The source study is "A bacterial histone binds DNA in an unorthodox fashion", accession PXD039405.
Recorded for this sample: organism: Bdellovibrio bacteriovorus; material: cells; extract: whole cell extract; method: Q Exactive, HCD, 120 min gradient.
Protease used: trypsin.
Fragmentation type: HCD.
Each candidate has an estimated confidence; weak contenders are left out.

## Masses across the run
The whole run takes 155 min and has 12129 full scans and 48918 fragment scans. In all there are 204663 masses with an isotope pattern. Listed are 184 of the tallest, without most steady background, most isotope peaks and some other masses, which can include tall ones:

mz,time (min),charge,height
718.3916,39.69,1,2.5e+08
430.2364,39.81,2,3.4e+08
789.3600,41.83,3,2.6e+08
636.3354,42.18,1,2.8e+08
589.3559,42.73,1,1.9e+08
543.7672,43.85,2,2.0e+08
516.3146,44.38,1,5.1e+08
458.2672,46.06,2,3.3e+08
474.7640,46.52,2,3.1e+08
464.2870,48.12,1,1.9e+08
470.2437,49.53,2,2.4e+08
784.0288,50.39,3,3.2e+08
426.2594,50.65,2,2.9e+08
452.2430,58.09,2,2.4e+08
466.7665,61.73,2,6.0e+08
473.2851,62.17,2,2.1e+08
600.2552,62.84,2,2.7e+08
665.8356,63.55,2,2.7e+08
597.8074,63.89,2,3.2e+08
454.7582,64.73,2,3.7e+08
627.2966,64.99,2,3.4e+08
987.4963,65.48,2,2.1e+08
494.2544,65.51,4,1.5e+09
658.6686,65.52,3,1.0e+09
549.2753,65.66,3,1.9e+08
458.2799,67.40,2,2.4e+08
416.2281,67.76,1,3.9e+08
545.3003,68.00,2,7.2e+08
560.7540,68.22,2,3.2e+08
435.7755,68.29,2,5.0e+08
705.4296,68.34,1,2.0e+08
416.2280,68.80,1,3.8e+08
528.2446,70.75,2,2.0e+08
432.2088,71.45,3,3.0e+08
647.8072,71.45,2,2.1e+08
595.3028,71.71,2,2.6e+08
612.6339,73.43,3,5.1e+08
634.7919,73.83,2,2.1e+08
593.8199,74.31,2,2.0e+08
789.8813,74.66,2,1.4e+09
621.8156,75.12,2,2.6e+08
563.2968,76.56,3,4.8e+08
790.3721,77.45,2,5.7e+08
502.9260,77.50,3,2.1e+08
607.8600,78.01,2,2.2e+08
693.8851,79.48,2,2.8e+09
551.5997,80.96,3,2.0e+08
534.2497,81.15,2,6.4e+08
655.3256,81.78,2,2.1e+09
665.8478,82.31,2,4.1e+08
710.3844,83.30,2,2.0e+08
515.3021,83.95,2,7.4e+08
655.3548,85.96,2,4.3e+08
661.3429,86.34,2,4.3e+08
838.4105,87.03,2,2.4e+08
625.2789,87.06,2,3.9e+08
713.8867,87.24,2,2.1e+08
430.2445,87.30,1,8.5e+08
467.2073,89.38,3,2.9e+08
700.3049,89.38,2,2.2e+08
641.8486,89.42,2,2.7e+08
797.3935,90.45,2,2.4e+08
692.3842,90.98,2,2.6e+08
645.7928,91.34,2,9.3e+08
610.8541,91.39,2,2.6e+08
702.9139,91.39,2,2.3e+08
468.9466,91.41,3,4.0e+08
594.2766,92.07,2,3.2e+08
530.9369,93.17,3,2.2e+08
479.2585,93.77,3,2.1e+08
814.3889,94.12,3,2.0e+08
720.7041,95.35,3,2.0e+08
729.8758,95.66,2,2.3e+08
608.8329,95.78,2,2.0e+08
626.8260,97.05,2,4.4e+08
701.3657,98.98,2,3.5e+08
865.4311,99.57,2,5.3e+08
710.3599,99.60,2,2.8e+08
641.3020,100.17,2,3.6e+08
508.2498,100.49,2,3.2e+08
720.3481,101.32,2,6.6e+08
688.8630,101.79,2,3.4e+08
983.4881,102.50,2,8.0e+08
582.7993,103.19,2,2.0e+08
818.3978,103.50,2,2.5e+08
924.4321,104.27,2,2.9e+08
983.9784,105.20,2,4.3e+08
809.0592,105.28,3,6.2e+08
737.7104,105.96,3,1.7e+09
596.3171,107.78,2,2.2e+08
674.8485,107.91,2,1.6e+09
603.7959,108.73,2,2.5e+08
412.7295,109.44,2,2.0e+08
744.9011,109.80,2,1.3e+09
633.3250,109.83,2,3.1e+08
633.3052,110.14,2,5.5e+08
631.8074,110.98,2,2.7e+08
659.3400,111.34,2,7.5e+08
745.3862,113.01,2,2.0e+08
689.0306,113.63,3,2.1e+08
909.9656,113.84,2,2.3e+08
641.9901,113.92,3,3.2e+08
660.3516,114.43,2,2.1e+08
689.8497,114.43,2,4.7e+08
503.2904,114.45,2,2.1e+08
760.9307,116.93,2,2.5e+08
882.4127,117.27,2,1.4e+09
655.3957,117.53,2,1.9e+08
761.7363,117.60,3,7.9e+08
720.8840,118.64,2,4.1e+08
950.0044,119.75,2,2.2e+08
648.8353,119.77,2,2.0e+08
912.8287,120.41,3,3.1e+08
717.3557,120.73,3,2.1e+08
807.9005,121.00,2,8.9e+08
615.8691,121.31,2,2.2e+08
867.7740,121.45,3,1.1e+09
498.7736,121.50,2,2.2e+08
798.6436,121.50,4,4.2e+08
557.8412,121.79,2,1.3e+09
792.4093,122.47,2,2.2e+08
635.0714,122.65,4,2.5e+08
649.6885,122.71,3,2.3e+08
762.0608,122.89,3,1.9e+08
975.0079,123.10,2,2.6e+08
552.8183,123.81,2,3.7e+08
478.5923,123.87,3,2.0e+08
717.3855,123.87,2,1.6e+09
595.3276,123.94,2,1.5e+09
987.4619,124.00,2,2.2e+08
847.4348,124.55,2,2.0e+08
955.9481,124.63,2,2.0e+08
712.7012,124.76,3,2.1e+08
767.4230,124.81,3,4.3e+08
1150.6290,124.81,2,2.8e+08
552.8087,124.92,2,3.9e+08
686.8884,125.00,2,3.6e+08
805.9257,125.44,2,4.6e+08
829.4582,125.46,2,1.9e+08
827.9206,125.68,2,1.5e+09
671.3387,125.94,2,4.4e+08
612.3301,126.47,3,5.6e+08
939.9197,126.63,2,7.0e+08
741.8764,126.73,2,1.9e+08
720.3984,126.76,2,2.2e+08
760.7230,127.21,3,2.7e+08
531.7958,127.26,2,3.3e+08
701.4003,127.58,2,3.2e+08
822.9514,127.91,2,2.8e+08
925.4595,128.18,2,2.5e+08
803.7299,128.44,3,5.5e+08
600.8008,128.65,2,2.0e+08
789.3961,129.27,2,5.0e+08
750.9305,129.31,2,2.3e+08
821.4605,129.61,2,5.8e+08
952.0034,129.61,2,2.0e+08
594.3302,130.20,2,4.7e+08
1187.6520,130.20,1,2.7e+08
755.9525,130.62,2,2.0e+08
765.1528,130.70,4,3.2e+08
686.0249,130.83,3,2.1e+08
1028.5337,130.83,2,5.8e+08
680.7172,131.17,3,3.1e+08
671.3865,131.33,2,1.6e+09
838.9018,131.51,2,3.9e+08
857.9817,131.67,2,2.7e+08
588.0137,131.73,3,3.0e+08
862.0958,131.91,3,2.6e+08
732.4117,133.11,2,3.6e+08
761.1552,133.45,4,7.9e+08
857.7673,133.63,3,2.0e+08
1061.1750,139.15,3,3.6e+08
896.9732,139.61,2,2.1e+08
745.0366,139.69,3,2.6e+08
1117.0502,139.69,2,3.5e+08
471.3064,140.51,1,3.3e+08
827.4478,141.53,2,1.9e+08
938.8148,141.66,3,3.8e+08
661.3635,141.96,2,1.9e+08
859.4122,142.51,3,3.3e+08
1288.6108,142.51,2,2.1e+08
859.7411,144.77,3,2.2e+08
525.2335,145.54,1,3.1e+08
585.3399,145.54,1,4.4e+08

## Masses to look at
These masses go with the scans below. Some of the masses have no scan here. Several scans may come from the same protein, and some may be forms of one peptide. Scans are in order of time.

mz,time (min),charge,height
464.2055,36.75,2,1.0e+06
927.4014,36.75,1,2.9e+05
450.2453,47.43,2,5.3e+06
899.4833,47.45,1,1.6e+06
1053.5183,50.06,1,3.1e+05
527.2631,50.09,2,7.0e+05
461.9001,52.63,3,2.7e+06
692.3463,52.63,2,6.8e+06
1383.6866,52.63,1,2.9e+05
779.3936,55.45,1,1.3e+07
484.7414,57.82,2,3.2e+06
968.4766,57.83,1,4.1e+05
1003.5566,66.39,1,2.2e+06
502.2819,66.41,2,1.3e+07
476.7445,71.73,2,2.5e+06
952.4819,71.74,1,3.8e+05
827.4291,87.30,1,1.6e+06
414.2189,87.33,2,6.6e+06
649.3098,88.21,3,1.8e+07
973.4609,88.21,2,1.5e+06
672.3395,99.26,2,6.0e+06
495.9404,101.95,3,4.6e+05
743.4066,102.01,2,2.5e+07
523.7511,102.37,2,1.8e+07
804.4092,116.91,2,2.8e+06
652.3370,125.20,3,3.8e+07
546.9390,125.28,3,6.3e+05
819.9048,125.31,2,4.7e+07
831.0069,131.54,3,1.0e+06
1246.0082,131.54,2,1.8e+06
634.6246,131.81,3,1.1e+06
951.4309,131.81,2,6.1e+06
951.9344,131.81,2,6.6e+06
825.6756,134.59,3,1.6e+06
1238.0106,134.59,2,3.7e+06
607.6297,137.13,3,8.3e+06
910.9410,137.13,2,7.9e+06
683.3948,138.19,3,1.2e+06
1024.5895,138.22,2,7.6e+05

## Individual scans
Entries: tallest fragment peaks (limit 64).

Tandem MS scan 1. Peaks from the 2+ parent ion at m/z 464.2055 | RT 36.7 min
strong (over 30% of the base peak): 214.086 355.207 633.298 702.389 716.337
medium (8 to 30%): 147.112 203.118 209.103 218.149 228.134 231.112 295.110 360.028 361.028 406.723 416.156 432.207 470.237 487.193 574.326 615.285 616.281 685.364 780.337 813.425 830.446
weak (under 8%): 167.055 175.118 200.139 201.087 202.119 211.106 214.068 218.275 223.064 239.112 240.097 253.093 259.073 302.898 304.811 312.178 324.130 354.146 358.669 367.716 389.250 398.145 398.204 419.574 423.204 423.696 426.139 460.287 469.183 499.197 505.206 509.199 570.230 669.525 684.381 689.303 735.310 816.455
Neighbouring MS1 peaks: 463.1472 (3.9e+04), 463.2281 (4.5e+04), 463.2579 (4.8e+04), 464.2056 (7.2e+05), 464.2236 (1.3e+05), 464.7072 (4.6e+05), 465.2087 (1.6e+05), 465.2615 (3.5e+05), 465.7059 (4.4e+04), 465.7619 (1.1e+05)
Peptide matches:
* FM(ox)YDHAK | 99%
Source protein: Lipoprotein (Bd3070, Q6MIS8)
What each peak is: 633.298 y5, 716.337 y6-CH4SO, 355.207 y3, 780.337 y6, 416.156 internal-YDH, 147.112 y1, 487.193 internal-YDHA, 432.207 prec-CH4SO²⁺, 295.110 b2, 231.112 b2-CH4SO, 470.237 y4, 218.149 y2, 615.285 y5-H2O, 200.139 y2-H2O, 509.199 b4-CH4SO, 324.130 internal-DHA

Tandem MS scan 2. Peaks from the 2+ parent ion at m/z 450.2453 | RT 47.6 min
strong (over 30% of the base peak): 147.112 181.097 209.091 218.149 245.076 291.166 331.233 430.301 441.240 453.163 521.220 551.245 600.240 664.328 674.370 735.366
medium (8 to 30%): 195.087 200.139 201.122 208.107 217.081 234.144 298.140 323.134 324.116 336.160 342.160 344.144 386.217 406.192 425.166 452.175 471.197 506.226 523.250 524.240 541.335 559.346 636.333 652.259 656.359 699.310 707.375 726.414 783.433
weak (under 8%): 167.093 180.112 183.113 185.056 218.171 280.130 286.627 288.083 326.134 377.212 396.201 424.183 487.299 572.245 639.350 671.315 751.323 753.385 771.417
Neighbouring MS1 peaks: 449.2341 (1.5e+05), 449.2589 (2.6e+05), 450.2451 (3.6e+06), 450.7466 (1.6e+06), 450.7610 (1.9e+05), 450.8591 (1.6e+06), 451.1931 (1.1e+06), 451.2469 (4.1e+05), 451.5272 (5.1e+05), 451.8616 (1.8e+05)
Peptide matches:
* QPDEVLAK | 99%
Source protein: Lipoprotein (Bd3070, Q6MIS8)
What each peak is: 218.149 y2, 441.240 prec-H2O²⁺, 147.112 y1, 664.328 b6-H2O, 209.091 b2-NH3, 551.245 b5-H2O, 245.076 internal-DE, 331.233 y3, 674.370 y6, 430.301 y4, 453.163 b4-NH3, 735.366 b7-H2O, 452.175 b4-H2O, 208.107 b2-H2O, 344.144 internal-DEV, 541.335 y5-H2O, 324.116 b3-NH3, 200.139 y2-H2O, 656.359 y6-H2O, 559.346 y5, 386.217 y7²⁺, 217.081 internal-DE-CO, 323.134 b3-H2O, 201.122 y2-NH3, 771.417 y7, 326.134 internal-DEV-H2O, 377.212 y7-H2O²⁺
Probably co-isolated: FGHEEVMDDGSK (3+), giving 234.144 y2, 291.166 y3, 406.192 y4, 471.197 b4, 521.220 y5, 600.240 b5, 652.259 y6, 699.310 b6, 751.323 y7

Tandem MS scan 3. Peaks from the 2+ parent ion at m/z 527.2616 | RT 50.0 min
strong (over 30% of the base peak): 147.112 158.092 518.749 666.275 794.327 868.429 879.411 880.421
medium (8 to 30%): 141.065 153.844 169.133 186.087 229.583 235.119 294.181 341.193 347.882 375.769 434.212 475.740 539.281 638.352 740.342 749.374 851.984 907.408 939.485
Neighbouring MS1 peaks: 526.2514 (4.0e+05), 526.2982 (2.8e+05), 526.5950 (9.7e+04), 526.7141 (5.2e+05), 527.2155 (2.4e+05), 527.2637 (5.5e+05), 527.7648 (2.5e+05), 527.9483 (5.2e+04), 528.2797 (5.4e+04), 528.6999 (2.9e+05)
Peptide matches:
* NATEVEQLK and a sodium ion in place of a proton (+21.982 Da), position not fixed by the fragments | 90%
Source protein: Lipoprotein (Bd3070, Q6MIS8)
What each peak is: 868.429 y7, 158.092 a2, 147.112 y1, 794.327 b7, 666.275 b6, 518.749 prec-NH3²⁺, 539.281 y4, 749.374 y6-H2O, 186.087 b2, 907.408 b8, 939.485 y8, 638.352 y5

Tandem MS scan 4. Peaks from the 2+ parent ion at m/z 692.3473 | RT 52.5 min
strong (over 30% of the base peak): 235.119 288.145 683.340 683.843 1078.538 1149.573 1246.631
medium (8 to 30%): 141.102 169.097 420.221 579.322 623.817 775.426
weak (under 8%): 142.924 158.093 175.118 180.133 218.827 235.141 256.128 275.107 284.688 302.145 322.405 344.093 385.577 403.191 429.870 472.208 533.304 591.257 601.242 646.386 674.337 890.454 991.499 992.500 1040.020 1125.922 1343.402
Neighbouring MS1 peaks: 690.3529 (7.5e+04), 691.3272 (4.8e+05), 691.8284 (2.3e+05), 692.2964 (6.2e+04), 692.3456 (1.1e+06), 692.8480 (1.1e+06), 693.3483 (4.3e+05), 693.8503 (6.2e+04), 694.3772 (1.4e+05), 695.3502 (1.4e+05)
Peptide matches:
* HPASTDELITGSR | 99%
Source protein: Lipoprotein (Bd3070, Q6MIS8)
What each peak is: 683.843 prec-NH3²⁺, 683.340 prec-H2O²⁺, 235.119 b2, 1078.538 y10, 1149.573 y11, 1246.631 y12, 288.145 b3-H2O, 623.817 y12²⁺, 775.426 y7, 141.102 internal-PA-CO, 169.097 internal-PA, 420.221 y4, 890.454 y8, 646.386 y6, 992.500 y9 iso1, 991.499 y9, 533.304 y5, 175.118 y1, 256.128 internal-PAS, 403.191 y4-NH3, 591.257 b6-H2O, 302.145 y3-NH3, 601.242 internal-PASTDE, 158.093 y1-NH3

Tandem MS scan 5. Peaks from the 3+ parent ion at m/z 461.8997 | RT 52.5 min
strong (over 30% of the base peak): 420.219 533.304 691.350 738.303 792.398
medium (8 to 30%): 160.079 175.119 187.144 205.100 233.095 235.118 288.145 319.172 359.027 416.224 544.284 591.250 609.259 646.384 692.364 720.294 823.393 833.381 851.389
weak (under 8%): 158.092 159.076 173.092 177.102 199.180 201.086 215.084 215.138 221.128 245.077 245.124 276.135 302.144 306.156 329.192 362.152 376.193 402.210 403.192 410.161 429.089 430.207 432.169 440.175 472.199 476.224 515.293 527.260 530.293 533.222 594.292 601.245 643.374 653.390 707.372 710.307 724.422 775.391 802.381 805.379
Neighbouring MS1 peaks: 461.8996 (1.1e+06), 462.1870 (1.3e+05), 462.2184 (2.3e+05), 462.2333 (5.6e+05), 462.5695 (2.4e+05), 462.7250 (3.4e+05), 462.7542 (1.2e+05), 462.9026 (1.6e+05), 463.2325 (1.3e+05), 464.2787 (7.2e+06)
Same neutral mass as scan 4, at another charge and at about the same time. The peaks in common include that scan's b2, y1, y4, y5 and y6.
Peptide matches:
* HPASTDELITGSR | 99%
Source protein: Lipoprotein (Bd3070, Q6MIS8)
What each peak is: 420.219 y4, 533.304 y5, 738.303 b7, 319.172 y3, 235.118 b2, 851.389 b8, 720.294 b7-H2O, 187.144 internal-IT-CO, 288.145 b3-H2O, 609.259 b6, 591.250 b6-H2O, 175.119 y1, 833.381 b8-H2O, 823.393 a8, 646.384 y6, 403.192 y4-NH3, 215.138 internal-IT, 158.092 y1-NH3, 302.144 y3-NH3, 710.307 a7, 245.124 y2-NH3, 515.293 y5-H2O, 245.077 internal-DE, 159.076 internal-AS, 601.245 internal-PASTDE, 476.224 b5-H2O, 306.156 b3, 402.210 y4-H2O

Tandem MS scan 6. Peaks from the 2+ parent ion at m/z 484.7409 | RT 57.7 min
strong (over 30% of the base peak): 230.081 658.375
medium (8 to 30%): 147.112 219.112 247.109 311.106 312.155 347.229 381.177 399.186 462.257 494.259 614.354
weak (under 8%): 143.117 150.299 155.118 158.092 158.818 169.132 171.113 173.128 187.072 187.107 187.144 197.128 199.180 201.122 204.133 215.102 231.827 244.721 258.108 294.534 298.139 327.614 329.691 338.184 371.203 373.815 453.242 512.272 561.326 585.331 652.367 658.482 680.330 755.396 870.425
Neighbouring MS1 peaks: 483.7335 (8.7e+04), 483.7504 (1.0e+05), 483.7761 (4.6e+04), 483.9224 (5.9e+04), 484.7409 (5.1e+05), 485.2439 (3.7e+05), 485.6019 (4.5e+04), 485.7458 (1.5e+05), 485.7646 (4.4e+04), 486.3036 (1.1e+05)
Peptide matches:
* YM(ox)PVDSIK | 99%
Source protein: Lipoprotein (Bd3070, Q6MIS8)
What each peak is: 658.375 y6, 399.186 internal-PVDS, 312.155 internal-PVD, 147.112 y1, 311.106 b2, 462.257 y4, 247.109 b2-CH4SO, 347.229 y3, 561.326 y5, 512.272 internal-PVDSI, 329.691 y6²⁺

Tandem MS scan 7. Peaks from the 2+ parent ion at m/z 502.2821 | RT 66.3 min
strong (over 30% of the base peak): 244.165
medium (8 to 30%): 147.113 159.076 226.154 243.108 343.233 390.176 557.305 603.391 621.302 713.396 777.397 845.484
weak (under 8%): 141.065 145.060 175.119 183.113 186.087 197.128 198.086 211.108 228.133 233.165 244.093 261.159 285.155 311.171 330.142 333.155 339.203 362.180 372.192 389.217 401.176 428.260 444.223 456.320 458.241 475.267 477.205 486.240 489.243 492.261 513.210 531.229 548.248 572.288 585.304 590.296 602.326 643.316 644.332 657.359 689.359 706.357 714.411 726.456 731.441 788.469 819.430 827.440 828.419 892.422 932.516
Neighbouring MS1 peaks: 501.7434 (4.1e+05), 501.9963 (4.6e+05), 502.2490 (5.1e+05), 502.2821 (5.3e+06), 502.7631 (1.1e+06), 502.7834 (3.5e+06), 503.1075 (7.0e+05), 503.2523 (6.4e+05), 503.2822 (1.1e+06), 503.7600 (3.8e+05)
Peptide matches:
* ASGGQFIVPK | 99%
Source protein: Lipoprotein (Bd3070, Q6MIS8)
What each peak is: 244.165 y2, 343.233 y3, 845.484 y8, 159.076 b2, 226.154 y2-H2O, 147.113 y1, 603.391 y5, 243.108 internal-GGQ, 390.176 internal-GGQF, 261.159 internal-FI, 788.469 y7, 186.087 internal-GQ, 145.060 internal-SG, 456.320 y4, 714.411 y6-NH3, 932.516 y9, 198.086 b3-H2O, 141.065 b2-H2O, 233.165 internal-FI-CO, 197.128 internal-VP, 333.155 internal-GQF, 389.217 internal-QFI, 548.248 b6, 731.441 y6, 330.142 internal-SGGQ, 643.316 b7-H2O, 531.229 b6-NH3, 401.176 b5

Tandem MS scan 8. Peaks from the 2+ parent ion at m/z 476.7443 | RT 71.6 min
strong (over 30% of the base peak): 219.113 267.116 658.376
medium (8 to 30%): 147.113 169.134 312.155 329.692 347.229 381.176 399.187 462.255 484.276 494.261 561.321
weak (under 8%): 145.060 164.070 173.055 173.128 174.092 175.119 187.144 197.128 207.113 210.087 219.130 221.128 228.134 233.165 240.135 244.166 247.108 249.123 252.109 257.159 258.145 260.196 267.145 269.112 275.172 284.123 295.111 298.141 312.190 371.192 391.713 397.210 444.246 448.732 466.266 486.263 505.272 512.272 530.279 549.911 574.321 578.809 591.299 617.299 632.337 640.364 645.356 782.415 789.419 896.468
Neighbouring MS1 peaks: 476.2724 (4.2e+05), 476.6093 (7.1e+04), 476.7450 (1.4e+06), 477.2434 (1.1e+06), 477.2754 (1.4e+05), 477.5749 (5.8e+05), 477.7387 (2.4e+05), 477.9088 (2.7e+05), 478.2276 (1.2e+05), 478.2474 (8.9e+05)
Compared with scan 6, the neutral mass is about 15.99 Da lighter. The peaks in common include that scan's y1, y3, y4, y5, y6 and y6²⁺. Shifted by that mass: scan 6's b2 to 295.111.
Peptide matches:
* YMPVDSIK | 99%
Source protein: Lipoprotein (Bd3070, Q6MIS8)
What each peak is: 658.376 y6, 267.116 a2, 399.187 internal-PVDS, 329.692 y6²⁺, 462.255 y4, 312.155 internal-PVD, 561.321 y5, 347.229 y3, 169.134 internal-PV-CO, 147.113 y1, 197.128 internal-PV, 512.272 internal-PVDSI, 295.111 b2, 260.196 y2, 789.419 y7, 444.246 y4-H2O, 640.364 y6-H2O

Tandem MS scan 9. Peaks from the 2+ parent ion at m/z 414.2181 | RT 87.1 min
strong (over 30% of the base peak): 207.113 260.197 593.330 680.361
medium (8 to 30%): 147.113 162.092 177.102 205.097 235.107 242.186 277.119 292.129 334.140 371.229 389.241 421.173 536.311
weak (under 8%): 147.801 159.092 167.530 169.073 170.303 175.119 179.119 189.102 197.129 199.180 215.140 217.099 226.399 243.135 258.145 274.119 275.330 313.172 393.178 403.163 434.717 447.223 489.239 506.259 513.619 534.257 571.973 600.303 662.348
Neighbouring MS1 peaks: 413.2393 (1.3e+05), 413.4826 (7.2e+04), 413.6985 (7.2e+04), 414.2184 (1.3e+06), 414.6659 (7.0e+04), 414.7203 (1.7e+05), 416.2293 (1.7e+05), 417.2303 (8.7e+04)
Peptide matches:
* FSGFELK | 99%
Source protein: Lipoprotein (Bd3070, Q6MIS8)
What each peak is: 680.361 y6, 207.113 a2, 260.197 y2, 593.330 y5, 334.140 internal-GFE, 421.173 internal-SGFE, 205.097 internal-GF, 147.113 y1, 292.129 b3, 371.229 y3-H2O, 235.107 b2, 177.102 internal-GF-CO, 277.119 internal-FE, 389.241 y3, 242.186 y2-H2O, 536.311 y4, 274.119 b3-H2O, 662.348 y6-H2O, 243.135 internal-EL, 447.223 internal-GFEL, 217.099 b2-H2O, 215.140 internal-EL-CO

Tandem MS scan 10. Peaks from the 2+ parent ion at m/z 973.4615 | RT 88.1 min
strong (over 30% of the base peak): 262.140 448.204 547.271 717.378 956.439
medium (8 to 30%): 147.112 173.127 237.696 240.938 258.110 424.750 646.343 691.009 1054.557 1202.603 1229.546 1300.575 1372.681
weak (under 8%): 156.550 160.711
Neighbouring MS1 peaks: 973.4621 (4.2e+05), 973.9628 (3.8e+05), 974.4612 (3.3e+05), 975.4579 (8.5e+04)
Peptide matches:
* ISDEEGNFSHLAVVGEDK | 90%
Source protein: Lipoprotein (Bd3070, Q6MIS8)
What each peak is: 448.204 y4, 262.140 y2, 717.378 y7, 547.271 y5, 1054.557 y10, 646.343 y6, 1372.681 y13, 1300.575 b12, 1229.546 b11, 147.112 y1, 173.127 a2

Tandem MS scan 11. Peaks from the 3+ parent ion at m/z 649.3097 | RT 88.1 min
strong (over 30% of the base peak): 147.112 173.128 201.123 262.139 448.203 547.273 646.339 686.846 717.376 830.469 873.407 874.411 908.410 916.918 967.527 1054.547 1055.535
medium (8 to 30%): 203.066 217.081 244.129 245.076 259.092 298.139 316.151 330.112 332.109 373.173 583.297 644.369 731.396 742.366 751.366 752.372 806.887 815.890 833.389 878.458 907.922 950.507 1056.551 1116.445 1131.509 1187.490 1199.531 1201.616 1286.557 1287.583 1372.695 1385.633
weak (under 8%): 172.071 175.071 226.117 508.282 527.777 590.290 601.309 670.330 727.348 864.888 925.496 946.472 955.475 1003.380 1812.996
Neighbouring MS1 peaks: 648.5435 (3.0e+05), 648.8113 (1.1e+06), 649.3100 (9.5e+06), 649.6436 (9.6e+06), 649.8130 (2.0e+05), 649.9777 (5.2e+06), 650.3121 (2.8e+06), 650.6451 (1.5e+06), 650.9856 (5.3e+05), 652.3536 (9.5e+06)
The same neutral mass as scan 10, in a different charge state and at about the same time. Recurring here: scan 10's y1, y2, y4, y5, y6, y7, y10 and y13.
Peptide matches:
* ISDEEGNFSHLAVVGEDK | 99%
Source protein: Lipoprotein (Bd3070, Q6MIS8)
What each peak is: 448.203 y4, 916.918 y17²⁺, 547.273 y5, 262.139 y2, 717.376 y7, 173.128 a2, 1054.547 y10, 686.846 y13²⁺, 201.123 b2, 646.339 y6, 830.469 y8, 967.527 y9, 908.410 y17-NH3²⁺, 147.112 y1, 873.407 y16²⁺, 332.109 internal-SDE, 1201.616 y11, 806.887 y15-H2O²⁺, 245.076 internal-DE, 373.173 y3-H2O, 203.066 internal-SD, 751.366 y14²⁺, 742.366 y14-H2O²⁺, 1116.445 b10, 815.890 y15²⁺, 217.081 internal-DE-CO, 298.139 b3-H2O, 244.129 y2-H2O, 259.092 internal-EE, 316.151 b3, 1372.695 y13, 907.922 y17-H2O²⁺, 172.071 internal-GN, 864.888 y16-NH3²⁺, 175.071 internal-SD-CO, 527.777 y10²⁺, 601.309 y11²⁺

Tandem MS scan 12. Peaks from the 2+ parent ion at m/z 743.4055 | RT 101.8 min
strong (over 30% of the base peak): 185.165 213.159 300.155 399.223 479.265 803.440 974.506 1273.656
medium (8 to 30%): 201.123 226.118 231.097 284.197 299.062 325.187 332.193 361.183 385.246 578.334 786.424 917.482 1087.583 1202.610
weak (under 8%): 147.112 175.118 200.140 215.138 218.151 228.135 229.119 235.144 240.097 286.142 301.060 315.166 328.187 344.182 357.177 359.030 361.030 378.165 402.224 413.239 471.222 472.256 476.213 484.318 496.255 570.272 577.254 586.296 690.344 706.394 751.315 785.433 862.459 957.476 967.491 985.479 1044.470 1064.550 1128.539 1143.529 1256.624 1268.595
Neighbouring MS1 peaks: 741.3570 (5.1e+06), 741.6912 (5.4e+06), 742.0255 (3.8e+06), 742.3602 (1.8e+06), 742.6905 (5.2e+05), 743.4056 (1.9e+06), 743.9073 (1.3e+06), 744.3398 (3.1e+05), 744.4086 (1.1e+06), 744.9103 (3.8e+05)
Peptide matches:
* VLADIGNPQVFNAK | 99%
Source protein: Lipoprotein (Bd3070, Q6MIS8)
What each peak is: 803.440 y7, 185.165 a2, 213.159 b2, 974.506 y9, 399.223 b4, 479.265 y4, 300.155 internal-LAD, 1273.656 y12, 226.118 internal-PQ, 1202.610 y11, 578.334 y5, 332.193 y3, 325.187 internal-PQV, 917.482 y8, 1087.583 y10, 201.123 y2-NH3, 786.424 y7-NH3, 284.197 b3, 957.476 y9-NH3, 147.112 y1, 586.296 internal-PQVFN, 229.119 internal-DI, 315.166 y3-NH3, 218.151 y2, 402.224 y7²⁺, 413.239 internal-LADI, 200.140 y2-H2O, 472.256 internal-PQVF, 706.394 y6, 357.177 internal-ADIG, 228.135 internal-QV, 1256.624 y12-NH3

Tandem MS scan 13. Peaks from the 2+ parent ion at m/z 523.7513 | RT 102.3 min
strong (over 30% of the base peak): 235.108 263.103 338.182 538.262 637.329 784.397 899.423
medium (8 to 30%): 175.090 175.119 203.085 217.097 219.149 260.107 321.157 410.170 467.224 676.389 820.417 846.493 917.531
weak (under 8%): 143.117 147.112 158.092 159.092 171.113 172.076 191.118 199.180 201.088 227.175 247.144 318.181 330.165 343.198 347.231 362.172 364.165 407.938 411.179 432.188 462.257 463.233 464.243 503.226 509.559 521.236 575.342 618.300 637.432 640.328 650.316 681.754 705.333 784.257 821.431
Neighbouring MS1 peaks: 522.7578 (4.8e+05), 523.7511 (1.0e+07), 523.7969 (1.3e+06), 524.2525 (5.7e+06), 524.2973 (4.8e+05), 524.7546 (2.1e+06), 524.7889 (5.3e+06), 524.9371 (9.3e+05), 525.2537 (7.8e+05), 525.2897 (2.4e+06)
Peptide matches:
* FDFVAEYR | 99%
Source protein: Lipoprotein (Bd3070, Q6MIS8)
What each peak is: 538.262 y4, 784.397 y6, 338.182 y2, 263.103 b2, 637.329 y5, 235.108 a2, 899.423 y7, 219.149 internal-FV-CO, 321.157 y2-NH3, 467.224 y3, 175.119 y1, 410.170 b3, 158.092 y1-NH3, 362.172 internal-DFV, 247.144 internal-FV, 521.236 y4-NH3, 201.088 internal-AE, 171.113 internal-VA, 318.181 internal-FVA, 143.117 internal-VA-CO

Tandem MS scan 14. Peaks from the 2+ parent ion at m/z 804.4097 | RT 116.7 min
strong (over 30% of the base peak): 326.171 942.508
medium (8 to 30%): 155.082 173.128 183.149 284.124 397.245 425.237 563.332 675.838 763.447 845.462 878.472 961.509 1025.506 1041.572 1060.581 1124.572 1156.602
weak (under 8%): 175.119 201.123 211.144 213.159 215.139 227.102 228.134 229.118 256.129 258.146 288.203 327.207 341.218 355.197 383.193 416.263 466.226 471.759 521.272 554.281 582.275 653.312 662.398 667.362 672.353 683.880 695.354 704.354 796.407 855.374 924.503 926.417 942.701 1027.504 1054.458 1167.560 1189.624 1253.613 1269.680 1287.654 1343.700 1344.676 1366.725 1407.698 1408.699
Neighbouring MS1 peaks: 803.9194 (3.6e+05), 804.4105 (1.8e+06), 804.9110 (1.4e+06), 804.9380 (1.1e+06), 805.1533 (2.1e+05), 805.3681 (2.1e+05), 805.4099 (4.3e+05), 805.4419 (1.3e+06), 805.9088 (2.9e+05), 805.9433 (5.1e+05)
Peptide matches:
* SIGPEVM(ox)DTVFQIR | 99%
Source protein: Lipoprotein (Bd3070, Q6MIS8)
What each peak is: 326.171 internal-PEV, 1025.506 y8, 961.509 y8-CH4SO, 284.124 internal-GPE, 878.472 y7, 563.332 y4, 173.128 a2, 1124.572 y9, 763.447 y6, 675.838 y11²⁺, 1060.581 y9-CH4SO, 662.398 y5, 704.354 y12²⁺, 355.197 b4, 554.281 y9-NH3²⁺, 416.263 y3, 175.119 y1, 695.354 y12-H2O²⁺, 1343.700 y12-CH4SO, 383.193 internal-GPEV, 1253.613 y10, 288.203 y2, 672.353 y12-CH4SO²⁺, 201.123 b2, 466.226 b5-H2O, 1189.624 y10-CH4SO, 1407.698 y12, 258.146 b3
Probably co-isolated: EIPLDVPPQVC(cam)ITK (2+), giving 521.272 y4, 667.362 b6, 942.508 y8, 1041.572 y9, 1156.602 y10, 1269.680 y11

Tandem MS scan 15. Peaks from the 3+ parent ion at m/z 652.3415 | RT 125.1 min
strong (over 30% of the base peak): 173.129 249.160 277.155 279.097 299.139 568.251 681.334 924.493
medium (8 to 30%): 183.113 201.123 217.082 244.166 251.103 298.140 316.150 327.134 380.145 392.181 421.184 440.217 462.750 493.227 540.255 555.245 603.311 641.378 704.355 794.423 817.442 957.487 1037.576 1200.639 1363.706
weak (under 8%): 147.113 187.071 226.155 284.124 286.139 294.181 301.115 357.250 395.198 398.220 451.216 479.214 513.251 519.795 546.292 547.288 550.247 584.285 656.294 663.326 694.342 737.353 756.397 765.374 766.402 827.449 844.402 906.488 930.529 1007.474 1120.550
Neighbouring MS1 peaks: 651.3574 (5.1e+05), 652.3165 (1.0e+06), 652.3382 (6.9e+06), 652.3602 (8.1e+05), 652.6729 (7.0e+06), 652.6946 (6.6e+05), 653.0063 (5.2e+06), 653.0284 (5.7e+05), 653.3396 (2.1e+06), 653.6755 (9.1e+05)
Peptide matches:
* VTDYLYYLPADHFLPK | 90%
Source protein: Lipoprotein (Bd3070, Q6MIS8)
What each peak is: 924.493 y8, 681.334 internal-PADHFL, 173.129 a2, 568.251 internal-PADHF, 244.166 y2, 462.750 y8²⁺, 380.145 internal-TDY, 392.181 internal-DYL, 1037.576 y9, 201.123 b2, 440.217 internal-YLY, 1200.639 y10, 316.150 b3, 641.378 y5, 298.140 b3-H2O, 183.113 b2-H2O, 421.184 internal-PADH, 1363.706 y11, 555.245 internal-DYLY, 493.227 internal-TDYL, 451.216 a4, 756.397 y6, 398.220 internal-HFL, 147.113 y1, 284.124 internal-PAD, 479.214 b4, 357.250 y3, 547.288 y13³⁺, 226.155 y2-H2O, 906.488 y8-H2O, 737.353 b6-H2O

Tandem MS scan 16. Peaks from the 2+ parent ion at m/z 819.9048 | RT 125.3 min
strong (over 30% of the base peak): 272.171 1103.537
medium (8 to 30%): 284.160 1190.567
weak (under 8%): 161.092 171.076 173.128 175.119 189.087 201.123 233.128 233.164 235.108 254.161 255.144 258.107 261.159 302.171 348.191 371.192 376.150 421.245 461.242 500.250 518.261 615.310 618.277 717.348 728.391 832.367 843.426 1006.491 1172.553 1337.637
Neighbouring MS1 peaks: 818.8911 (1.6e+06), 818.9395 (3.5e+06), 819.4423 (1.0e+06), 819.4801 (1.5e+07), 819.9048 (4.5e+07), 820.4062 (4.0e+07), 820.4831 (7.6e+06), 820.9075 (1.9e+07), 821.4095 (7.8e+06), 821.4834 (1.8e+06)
Peptide matches:
* TSLFSPYDIEVDPR | 99%
Source protein: Lipoprotein (Bd3070, Q6MIS8)
What each peak is: 272.171 y2, 1103.537 y9, 284.160 b3-H2O, 1190.567 y10, 1337.637 y11, 302.171 b3, 728.391 y6, 189.087 b2, 175.119 y1, 376.150 internal-PYD, 171.076 b2-H2O, 615.310 y5, 843.426 y7, 255.144 y2-NH3, 235.108 internal-FS, 1006.491 y8, 348.191 internal-SLF, 161.092 a2, 233.164 internal-LF-CO, 261.159 internal-LF, 717.348 y12-NH3²⁺, 254.161 y2-H2O, 618.277 internal-PYDIE, 518.261 b5-H2O, 201.123 internal-SL, 1172.553 y10-H2O, 173.128 internal-SL-CO

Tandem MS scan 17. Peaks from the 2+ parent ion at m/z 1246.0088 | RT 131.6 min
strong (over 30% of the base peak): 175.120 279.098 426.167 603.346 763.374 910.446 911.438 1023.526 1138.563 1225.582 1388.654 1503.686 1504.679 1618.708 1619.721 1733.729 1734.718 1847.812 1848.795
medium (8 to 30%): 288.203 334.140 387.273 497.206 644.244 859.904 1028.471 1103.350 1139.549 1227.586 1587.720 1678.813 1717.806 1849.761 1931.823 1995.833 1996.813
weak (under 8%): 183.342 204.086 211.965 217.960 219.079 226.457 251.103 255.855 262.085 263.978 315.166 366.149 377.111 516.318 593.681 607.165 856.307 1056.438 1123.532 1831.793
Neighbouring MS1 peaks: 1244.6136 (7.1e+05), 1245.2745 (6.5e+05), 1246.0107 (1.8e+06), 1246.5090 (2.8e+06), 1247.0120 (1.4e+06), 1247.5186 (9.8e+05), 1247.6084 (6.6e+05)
Peptide matches:
* YDFAM(ox)NDDDYSDLFC(cam)SEVIR | 99%
Source protein: Lipoprotein (Bd3070, Q6MIS8)
What each peak is: 1225.582 y10, 910.446 y7, 763.374 y6, 603.346 y5, 1023.526 y8, 1388.654 y11, 1138.563 y9, 1847.812 y15, 1504.679 y12 iso1, 175.120 y1, 1734.718 y14 iso1, 1619.721 y13 iso1, 1503.686 y12, 426.167 b3, 1733.729 y14, 279.098 b2, 1618.708 y13, 387.273 y3, 288.203 y2, 497.206 b4, 644.244 b5, 1103.350 b9, 334.140 internal-DFA, 377.111 internal-M(ox)ND, 516.318 y4, 251.103 a2, 366.149 internal-FAM(ox), 262.085 internal-M(ox)N, 219.079 internal-AM(ox)

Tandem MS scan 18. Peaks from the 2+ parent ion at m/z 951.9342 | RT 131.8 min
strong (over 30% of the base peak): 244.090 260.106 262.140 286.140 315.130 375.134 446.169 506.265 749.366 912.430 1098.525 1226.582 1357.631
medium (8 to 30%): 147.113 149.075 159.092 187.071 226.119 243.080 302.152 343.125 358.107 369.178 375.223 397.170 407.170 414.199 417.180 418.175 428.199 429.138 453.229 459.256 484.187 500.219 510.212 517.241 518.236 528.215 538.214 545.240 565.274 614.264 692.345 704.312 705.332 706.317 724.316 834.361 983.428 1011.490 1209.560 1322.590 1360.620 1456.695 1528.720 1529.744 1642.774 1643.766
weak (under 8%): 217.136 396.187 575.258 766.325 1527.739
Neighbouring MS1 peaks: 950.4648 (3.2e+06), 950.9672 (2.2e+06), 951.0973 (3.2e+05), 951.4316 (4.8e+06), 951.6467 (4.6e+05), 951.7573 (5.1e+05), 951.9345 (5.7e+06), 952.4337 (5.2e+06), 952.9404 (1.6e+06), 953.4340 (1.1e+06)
Peptide matches:
* MQDAVMQSVYGWMIDK as its M+1 isotope | 99%
Source protein: Lipoprotein (Bd3070, Q6MIS8)
What each peak is: 375.134 b3, 260.106 b2, 1357.631 y11, 749.366 y6, 1098.525 y9, 446.169 b4, 912.430 y7, 506.265 y4, 262.140 y2, 286.140 internal-DAV, 244.090 internal-QD, 315.130 internal-QDA, 1226.582 y10, 375.223 y3, 159.092 immonium W, 1643.766 y14 iso1, 1209.560 y10-NH3, 545.240 b5, 414.199 internal-QDAV, 1642.774 y14, 692.345 y5, 1456.695 y12, 407.170 internal-YGW, 517.241 a5, 243.080 b2-NH3, 417.180 internal-DAVM, 1011.490 y8, 418.175 a4, 429.138 b4-NH3, 147.113 y1, 358.107 b3-NH3, 538.214 internal-YGWM, 528.215 b5-NH3, 187.071 internal-DA, 302.152 internal-AVM, 1527.739 y13

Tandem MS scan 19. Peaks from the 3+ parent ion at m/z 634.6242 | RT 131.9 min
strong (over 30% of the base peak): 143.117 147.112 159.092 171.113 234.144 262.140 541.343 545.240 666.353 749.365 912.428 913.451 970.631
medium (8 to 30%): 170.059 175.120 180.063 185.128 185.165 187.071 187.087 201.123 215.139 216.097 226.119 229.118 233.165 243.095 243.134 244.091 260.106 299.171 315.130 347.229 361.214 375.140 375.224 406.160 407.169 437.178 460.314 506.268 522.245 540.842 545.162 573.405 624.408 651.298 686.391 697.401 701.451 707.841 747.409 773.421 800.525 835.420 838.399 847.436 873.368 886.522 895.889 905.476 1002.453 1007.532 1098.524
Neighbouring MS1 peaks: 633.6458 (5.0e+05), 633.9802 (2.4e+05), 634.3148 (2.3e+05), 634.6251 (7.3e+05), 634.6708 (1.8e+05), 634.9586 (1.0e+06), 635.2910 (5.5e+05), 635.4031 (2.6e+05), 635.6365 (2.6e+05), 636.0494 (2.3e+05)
Peptide matches:
* MQDAVMQSVYGWMIDK | 99%
Source protein: Lipoprotein (Bd3070, Q6MIS8)
What each peak is: 912.428 y7, 749.365 y6, 545.240 b5, 262.140 y2, 147.112 y1, 159.092 immonium W, 260.106 b2, 407.169 internal-YGW, 506.268 y4, 873.368 b8-H2O, 375.224 y3, 1098.524 y9, 315.130 internal-QDA

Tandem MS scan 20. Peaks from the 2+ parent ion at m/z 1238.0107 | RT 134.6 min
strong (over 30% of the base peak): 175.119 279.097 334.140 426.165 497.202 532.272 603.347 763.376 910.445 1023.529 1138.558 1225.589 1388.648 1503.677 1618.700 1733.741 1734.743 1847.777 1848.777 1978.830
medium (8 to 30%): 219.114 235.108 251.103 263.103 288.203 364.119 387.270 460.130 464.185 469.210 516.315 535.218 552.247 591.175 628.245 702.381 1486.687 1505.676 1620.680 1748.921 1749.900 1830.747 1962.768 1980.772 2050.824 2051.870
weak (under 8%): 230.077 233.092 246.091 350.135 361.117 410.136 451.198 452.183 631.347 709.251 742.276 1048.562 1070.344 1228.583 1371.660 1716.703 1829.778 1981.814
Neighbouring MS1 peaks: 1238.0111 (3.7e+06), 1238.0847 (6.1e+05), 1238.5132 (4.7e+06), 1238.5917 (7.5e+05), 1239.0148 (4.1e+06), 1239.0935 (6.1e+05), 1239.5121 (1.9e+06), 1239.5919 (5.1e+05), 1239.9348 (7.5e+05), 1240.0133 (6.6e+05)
Compared with scan 17, the neutral mass is about 16.00 Da lighter. The peaks in common include scan 17's y8, y9, y10, y11, y12, y13, y14 and y15. Moved by the same mass: that scan's b5 to 628.245.
Peptide matches:
* YDFAMNDDDYSDLFC(cam)SEVIR | 99%
Source protein: Lipoprotein (Bd3070, Q6MIS8)
What each peak is: 1225.589 y10, 1848.777 y15 iso1, 910.445 y7, 1023.529 y8, 763.376 y6, 426.165 b3, 1847.777 y15, 1388.648 y11, 279.097 b2, 1734.743 y14 iso1, 1503.677 y12, 1618.700 y13, 603.347 y5, 1138.558 y9, 1978.830 y16, 1733.741 y14, 334.140 internal-DFA, 497.202 b4, 175.119 y1, 288.203 y2, 387.270 y3, 1830.747 y15-NH3, 263.103 internal-DF, 219.114 internal-FA, 516.315 y4, 469.210 a4, 251.103 a2, 235.108 internal-DF-CO, 460.130 internal-NDDD, 628.245 b5, 230.077 internal-ND, 1716.703 y14-NH3, 1829.778 y15-H2O, 361.117 internal-MND, 246.091 internal-MN, 1070.344 b9-NH3

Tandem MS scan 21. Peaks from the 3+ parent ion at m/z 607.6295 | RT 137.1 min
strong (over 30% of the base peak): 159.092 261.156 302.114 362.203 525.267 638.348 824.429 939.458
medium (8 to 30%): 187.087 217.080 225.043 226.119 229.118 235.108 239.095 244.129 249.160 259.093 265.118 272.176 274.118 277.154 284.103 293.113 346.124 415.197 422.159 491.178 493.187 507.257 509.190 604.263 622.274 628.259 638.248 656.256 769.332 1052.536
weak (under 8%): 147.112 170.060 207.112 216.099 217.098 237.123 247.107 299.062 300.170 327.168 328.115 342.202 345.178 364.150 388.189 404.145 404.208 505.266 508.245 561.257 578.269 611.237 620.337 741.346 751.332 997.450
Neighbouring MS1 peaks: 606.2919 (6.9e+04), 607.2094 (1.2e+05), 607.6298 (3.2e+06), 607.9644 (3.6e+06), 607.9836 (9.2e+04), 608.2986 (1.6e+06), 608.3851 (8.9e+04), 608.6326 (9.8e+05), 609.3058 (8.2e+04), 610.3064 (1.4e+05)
Peptide matches:
* FSEEYLLDWLYTNK | 99%
Source protein: Lipoprotein (Bd3070, Q6MIS8)
What each peak is: 525.267 y4, 159.092 immonium W, 362.203 y3, 638.348 y5, 261.156 y2, 939.458 y7, 302.114 internal-DW, 824.429 y6, 346.124 internal-SEE, 274.118 internal-DW-CO, 415.197 internal-LDW, 493.187 b4, 507.257 y4-H2O, 769.332 b6, 628.259 a5, 656.256 b5, 277.154 internal-YL, 244.129 y2-NH3, 217.080 internal-SE, 265.118 internal-YT, 249.160 internal-YL-CO, 293.113 internal-EY, 509.190 internal-SEEY, 638.248 b5-H2O, 259.093 internal-EE, 229.118 internal-LD, 272.176 internal-WL-CO, 422.159 internal-EEY, 235.108 b2, 1052.536 y8, 741.346 a6, 404.208 y6-NH3²⁺, 404.145 internal-EEY-H2O, 207.112 a2, 237.123 internal-YT-CO, 300.170 internal-WL, 345.178 y3-NH3, 342.202 internal-LLD, 505.266 internal-YLLD, 328.115 internal-SEE-H2O, 997.450 b8, 217.098 b2-H2O, 147.112 y1, 508.245 y4-NH3, 364.150 b3, 620.337 y5-H2O, 216.099 internal-TN, 247.107 internal-YT-H2O, 751.332 b6-H2O

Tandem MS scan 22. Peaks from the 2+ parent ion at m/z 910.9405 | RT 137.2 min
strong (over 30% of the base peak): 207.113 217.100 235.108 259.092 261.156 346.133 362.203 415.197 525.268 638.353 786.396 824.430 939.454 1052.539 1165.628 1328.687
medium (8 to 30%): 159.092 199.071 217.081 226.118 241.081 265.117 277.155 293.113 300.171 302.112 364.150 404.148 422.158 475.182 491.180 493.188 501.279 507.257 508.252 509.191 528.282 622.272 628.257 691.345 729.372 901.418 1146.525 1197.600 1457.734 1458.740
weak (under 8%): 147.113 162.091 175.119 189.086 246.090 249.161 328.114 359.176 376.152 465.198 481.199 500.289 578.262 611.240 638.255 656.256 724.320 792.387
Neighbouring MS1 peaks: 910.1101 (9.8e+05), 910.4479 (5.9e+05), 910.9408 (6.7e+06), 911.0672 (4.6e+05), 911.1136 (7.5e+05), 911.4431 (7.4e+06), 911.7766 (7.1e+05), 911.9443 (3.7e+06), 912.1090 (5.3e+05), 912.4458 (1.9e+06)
The same neutral mass as scan 21, in a different charge state and at about the same time. Recurring here: scan 21's y1, y2, y3, y4, y5, y6, y7 and y8.
Peptide matches:
* FSEEYLLDWLYTNK | 99%
Source protein: Lipoprotein (Bd3070, Q6MIS8)
What each peak is: 525.268 y4, 1052.539 y8, 939.454 y7, 362.203 y3, 1165.628 y9, 824.430 y6, 1328.687 y10, 415.197 internal-LDW, 638.353 y5, 261.156 y2, 235.108 b2, 217.100 b2-H2O, 207.113 a2, 259.092 internal-EE, 302.112 internal-DW, 493.188 b4, 509.191 internal-SEEY, 217.081 internal-SE, 528.282 internal-LLDW, 1458.740 y11 iso1, 507.257 y4-H2O, 729.372 y11²⁺, 277.155 internal-YL, 300.171 internal-WL, 422.158 internal-EEY, 364.150 b3, 241.081 internal-EE-H2O, 628.257 a5, 199.071 internal-SE-H2O, 1457.734 y11, 404.148 internal-EEY-H2O, 293.113 internal-EY, 475.182 b4-H2O, 159.092 immonium W, 265.117 internal-YT, 578.262 internal-DWLY, 147.113 y1, 465.198 a4, 656.256 b5, 249.161 internal-YL-CO, 189.086 internal-SE-CO
Probably co-isolated: NMITGAAQMDGAILVVSSADGPMPQTR (3+), giving 175.119 y1, 246.090 b2, 359.176 b3, 501.279 y4, 786.396 y7, 901.418 y8, 1146.525 y11

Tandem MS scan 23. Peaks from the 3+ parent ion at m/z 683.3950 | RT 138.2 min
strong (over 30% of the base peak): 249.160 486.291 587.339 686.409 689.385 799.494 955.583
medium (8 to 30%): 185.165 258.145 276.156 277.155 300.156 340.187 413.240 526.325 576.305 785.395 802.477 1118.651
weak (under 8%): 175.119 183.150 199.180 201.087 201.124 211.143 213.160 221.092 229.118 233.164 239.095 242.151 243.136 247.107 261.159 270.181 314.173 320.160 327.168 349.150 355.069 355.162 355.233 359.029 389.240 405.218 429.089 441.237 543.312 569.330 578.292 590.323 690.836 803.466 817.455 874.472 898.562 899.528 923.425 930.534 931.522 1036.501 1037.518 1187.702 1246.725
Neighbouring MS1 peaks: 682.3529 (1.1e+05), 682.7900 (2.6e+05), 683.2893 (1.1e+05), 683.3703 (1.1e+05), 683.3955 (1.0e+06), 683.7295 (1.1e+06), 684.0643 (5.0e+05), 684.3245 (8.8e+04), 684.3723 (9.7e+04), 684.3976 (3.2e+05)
Peptide matches:
* YIVEALIQYGVIVTPLEK | 99%
Source protein: Lipoprotein (Bd3070, Q6MIS8)
What each peak is: 486.291 y4, 686.409 y6, 249.160 a2, 799.494 y7, 587.339 y5, 689.385 b6, 955.583 y9, 576.305 b5, 277.155 b2, 276.156 y2, 1118.651 y10, 340.187 internal-PLE, 802.477 b7, 300.156 internal-VEA, 413.240 internal-IVEA, 185.165 internal-IV-CO, 258.145 y2-H2O, 229.118 internal-VE, 569.330 y5-H2O, 213.160 internal-IV, 898.562 y8, 930.534 b8, 201.124 internal-VT, 441.237 internal-TPLE, 211.143 internal-PL, 183.150 internal-PL-CO, 320.160 internal-YGV, 270.181 internal-GVI, 314.173 internal-EAL, 389.240 y3, 242.151 internal-IQ, 221.092 internal-YG, 355.233 internal-LIQ, 201.087 internal-EA, 349.150 internal-QYG, 243.136 internal-LE

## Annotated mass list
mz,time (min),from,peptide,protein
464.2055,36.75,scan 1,FM(ox)YDHAK,Lipoprotein (Q6MIS8)
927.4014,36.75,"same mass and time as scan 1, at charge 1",FM(ox)YDHAK,Lipoprotein (Q6MIS8)
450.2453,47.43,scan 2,QPDEVLAK,Lipoprotein (Q6MIS8)
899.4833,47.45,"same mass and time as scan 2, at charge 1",QPDEVLAK,Lipoprotein (Q6MIS8)
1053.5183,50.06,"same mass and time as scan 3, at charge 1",NATEVEQLK + a sodium ion in place of a proton (+21.982 Da) (site open),Lipoprotein (Q6MIS8)
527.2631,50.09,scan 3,"NATEVEQLK, carrying a sodium ion in place of a proton (+21.982 Da) at an undetermined site",Lipoprotein (Q6MIS8)
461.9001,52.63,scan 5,HPASTDELITGSR,Lipoprotein (Q6MIS8)
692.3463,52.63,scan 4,HPASTDELITGSR,Lipoprotein (Q6MIS8)
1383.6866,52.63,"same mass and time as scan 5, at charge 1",HPASTDELITGSR,Lipoprotein (Q6MIS8)
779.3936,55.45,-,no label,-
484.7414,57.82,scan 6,YM(ox)PVDSIK,Lipoprotein (Q6MIS8)
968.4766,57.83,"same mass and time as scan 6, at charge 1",YM(ox)PVDSIK,Lipoprotein (Q6MIS8)
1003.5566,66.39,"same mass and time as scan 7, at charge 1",ASGGQFIVPK,Lipoprotein (Q6MIS8)
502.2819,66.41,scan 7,ASGGQFIVPK,Lipoprotein (Q6MIS8)
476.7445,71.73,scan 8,YMPVDSIK,Lipoprotein (Q6MIS8)
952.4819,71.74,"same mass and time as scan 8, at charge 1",YMPVDSIK,Lipoprotein (Q6MIS8)
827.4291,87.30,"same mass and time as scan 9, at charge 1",FSGFELK,Lipoprotein (Q6MIS8)
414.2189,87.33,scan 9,FSGFELK,Lipoprotein (Q6MIS8)
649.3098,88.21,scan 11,ISDEEGNFSHLAVVGEDK,Lipoprotein (Q6MIS8)
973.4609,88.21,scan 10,ISDEEGNFSHLAVVGEDK,Lipoprotein (Q6MIS8)
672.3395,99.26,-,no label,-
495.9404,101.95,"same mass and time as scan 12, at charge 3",VLADIGNPQVFNAK,Lipoprotein (Q6MIS8)
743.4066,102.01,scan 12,VLADIGNPQVFNAK,Lipoprotein (Q6MIS8)
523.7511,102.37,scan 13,FDFVAEYR,Lipoprotein (Q6MIS8)
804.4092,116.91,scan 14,SIGPEVM(ox)DTVFQIR,Lipoprotein (Q6MIS8)
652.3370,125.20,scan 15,VTDYLYYLPADHFLPK,Lipoprotein (Q6MIS8)
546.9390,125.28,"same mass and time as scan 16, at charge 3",TSLFSPYDIEVDPR,Lipoprotein (Q6MIS8)
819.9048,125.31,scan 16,TSLFSPYDIEVDPR,Lipoprotein (Q6MIS8)
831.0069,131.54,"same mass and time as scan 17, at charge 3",YDFAM(ox)NDDDYSDLFC(cam)SEVIR,Lipoprotein (Q6MIS8)
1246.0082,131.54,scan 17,YDFAM(ox)NDDDYSDLFC(cam)SEVIR,Lipoprotein (Q6MIS8)
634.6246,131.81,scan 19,MQDAVMQSVYGWMIDK,Lipoprotein (Q6MIS8)
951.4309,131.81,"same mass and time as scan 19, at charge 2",MQDAVMQSVYGWMIDK,Lipoprotein (Q6MIS8)
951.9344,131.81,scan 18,MQDAVMQSVYGWMIDK as its M+1 isotope,Lipoprotein (Q6MIS8)
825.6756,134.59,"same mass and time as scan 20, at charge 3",YDFAMNDDDYSDLFC(cam)SEVIR,Lipoprotein (Q6MIS8)
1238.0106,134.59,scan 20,YDFAMNDDDYSDLFC(cam)SEVIR,Lipoprotein (Q6MIS8)
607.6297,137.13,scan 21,FSEEYLLDWLYTNK,Lipoprotein (Q6MIS8)
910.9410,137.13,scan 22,FSEEYLLDWLYTNK,Lipoprotein (Q6MIS8)
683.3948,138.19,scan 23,YIVEALIQYGVIVTPLEK,Lipoprotein (Q6MIS8)
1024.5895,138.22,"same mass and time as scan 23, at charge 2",YIVEALIQYGVIVTPLEK,Lipoprotein (Q6MIS8)

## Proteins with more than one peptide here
- Scans 1, 2, 3, 4, 5, 6, 7, 8, 9, 10, 11, 12, 13, 14, 15, 16, 17, 18, 19, 20, 21, 22 and 23: 17 peptides of Lipoprotein (Bd3070, Q6MIS8). These scans cover residues 32-44, 46-59, 68-106, 139-152, 175-181, 201-218, 223-240, 254-261, 266-272, 283-302, 308-317, 339-360, 370-385 and 418-425 of its 509 residues.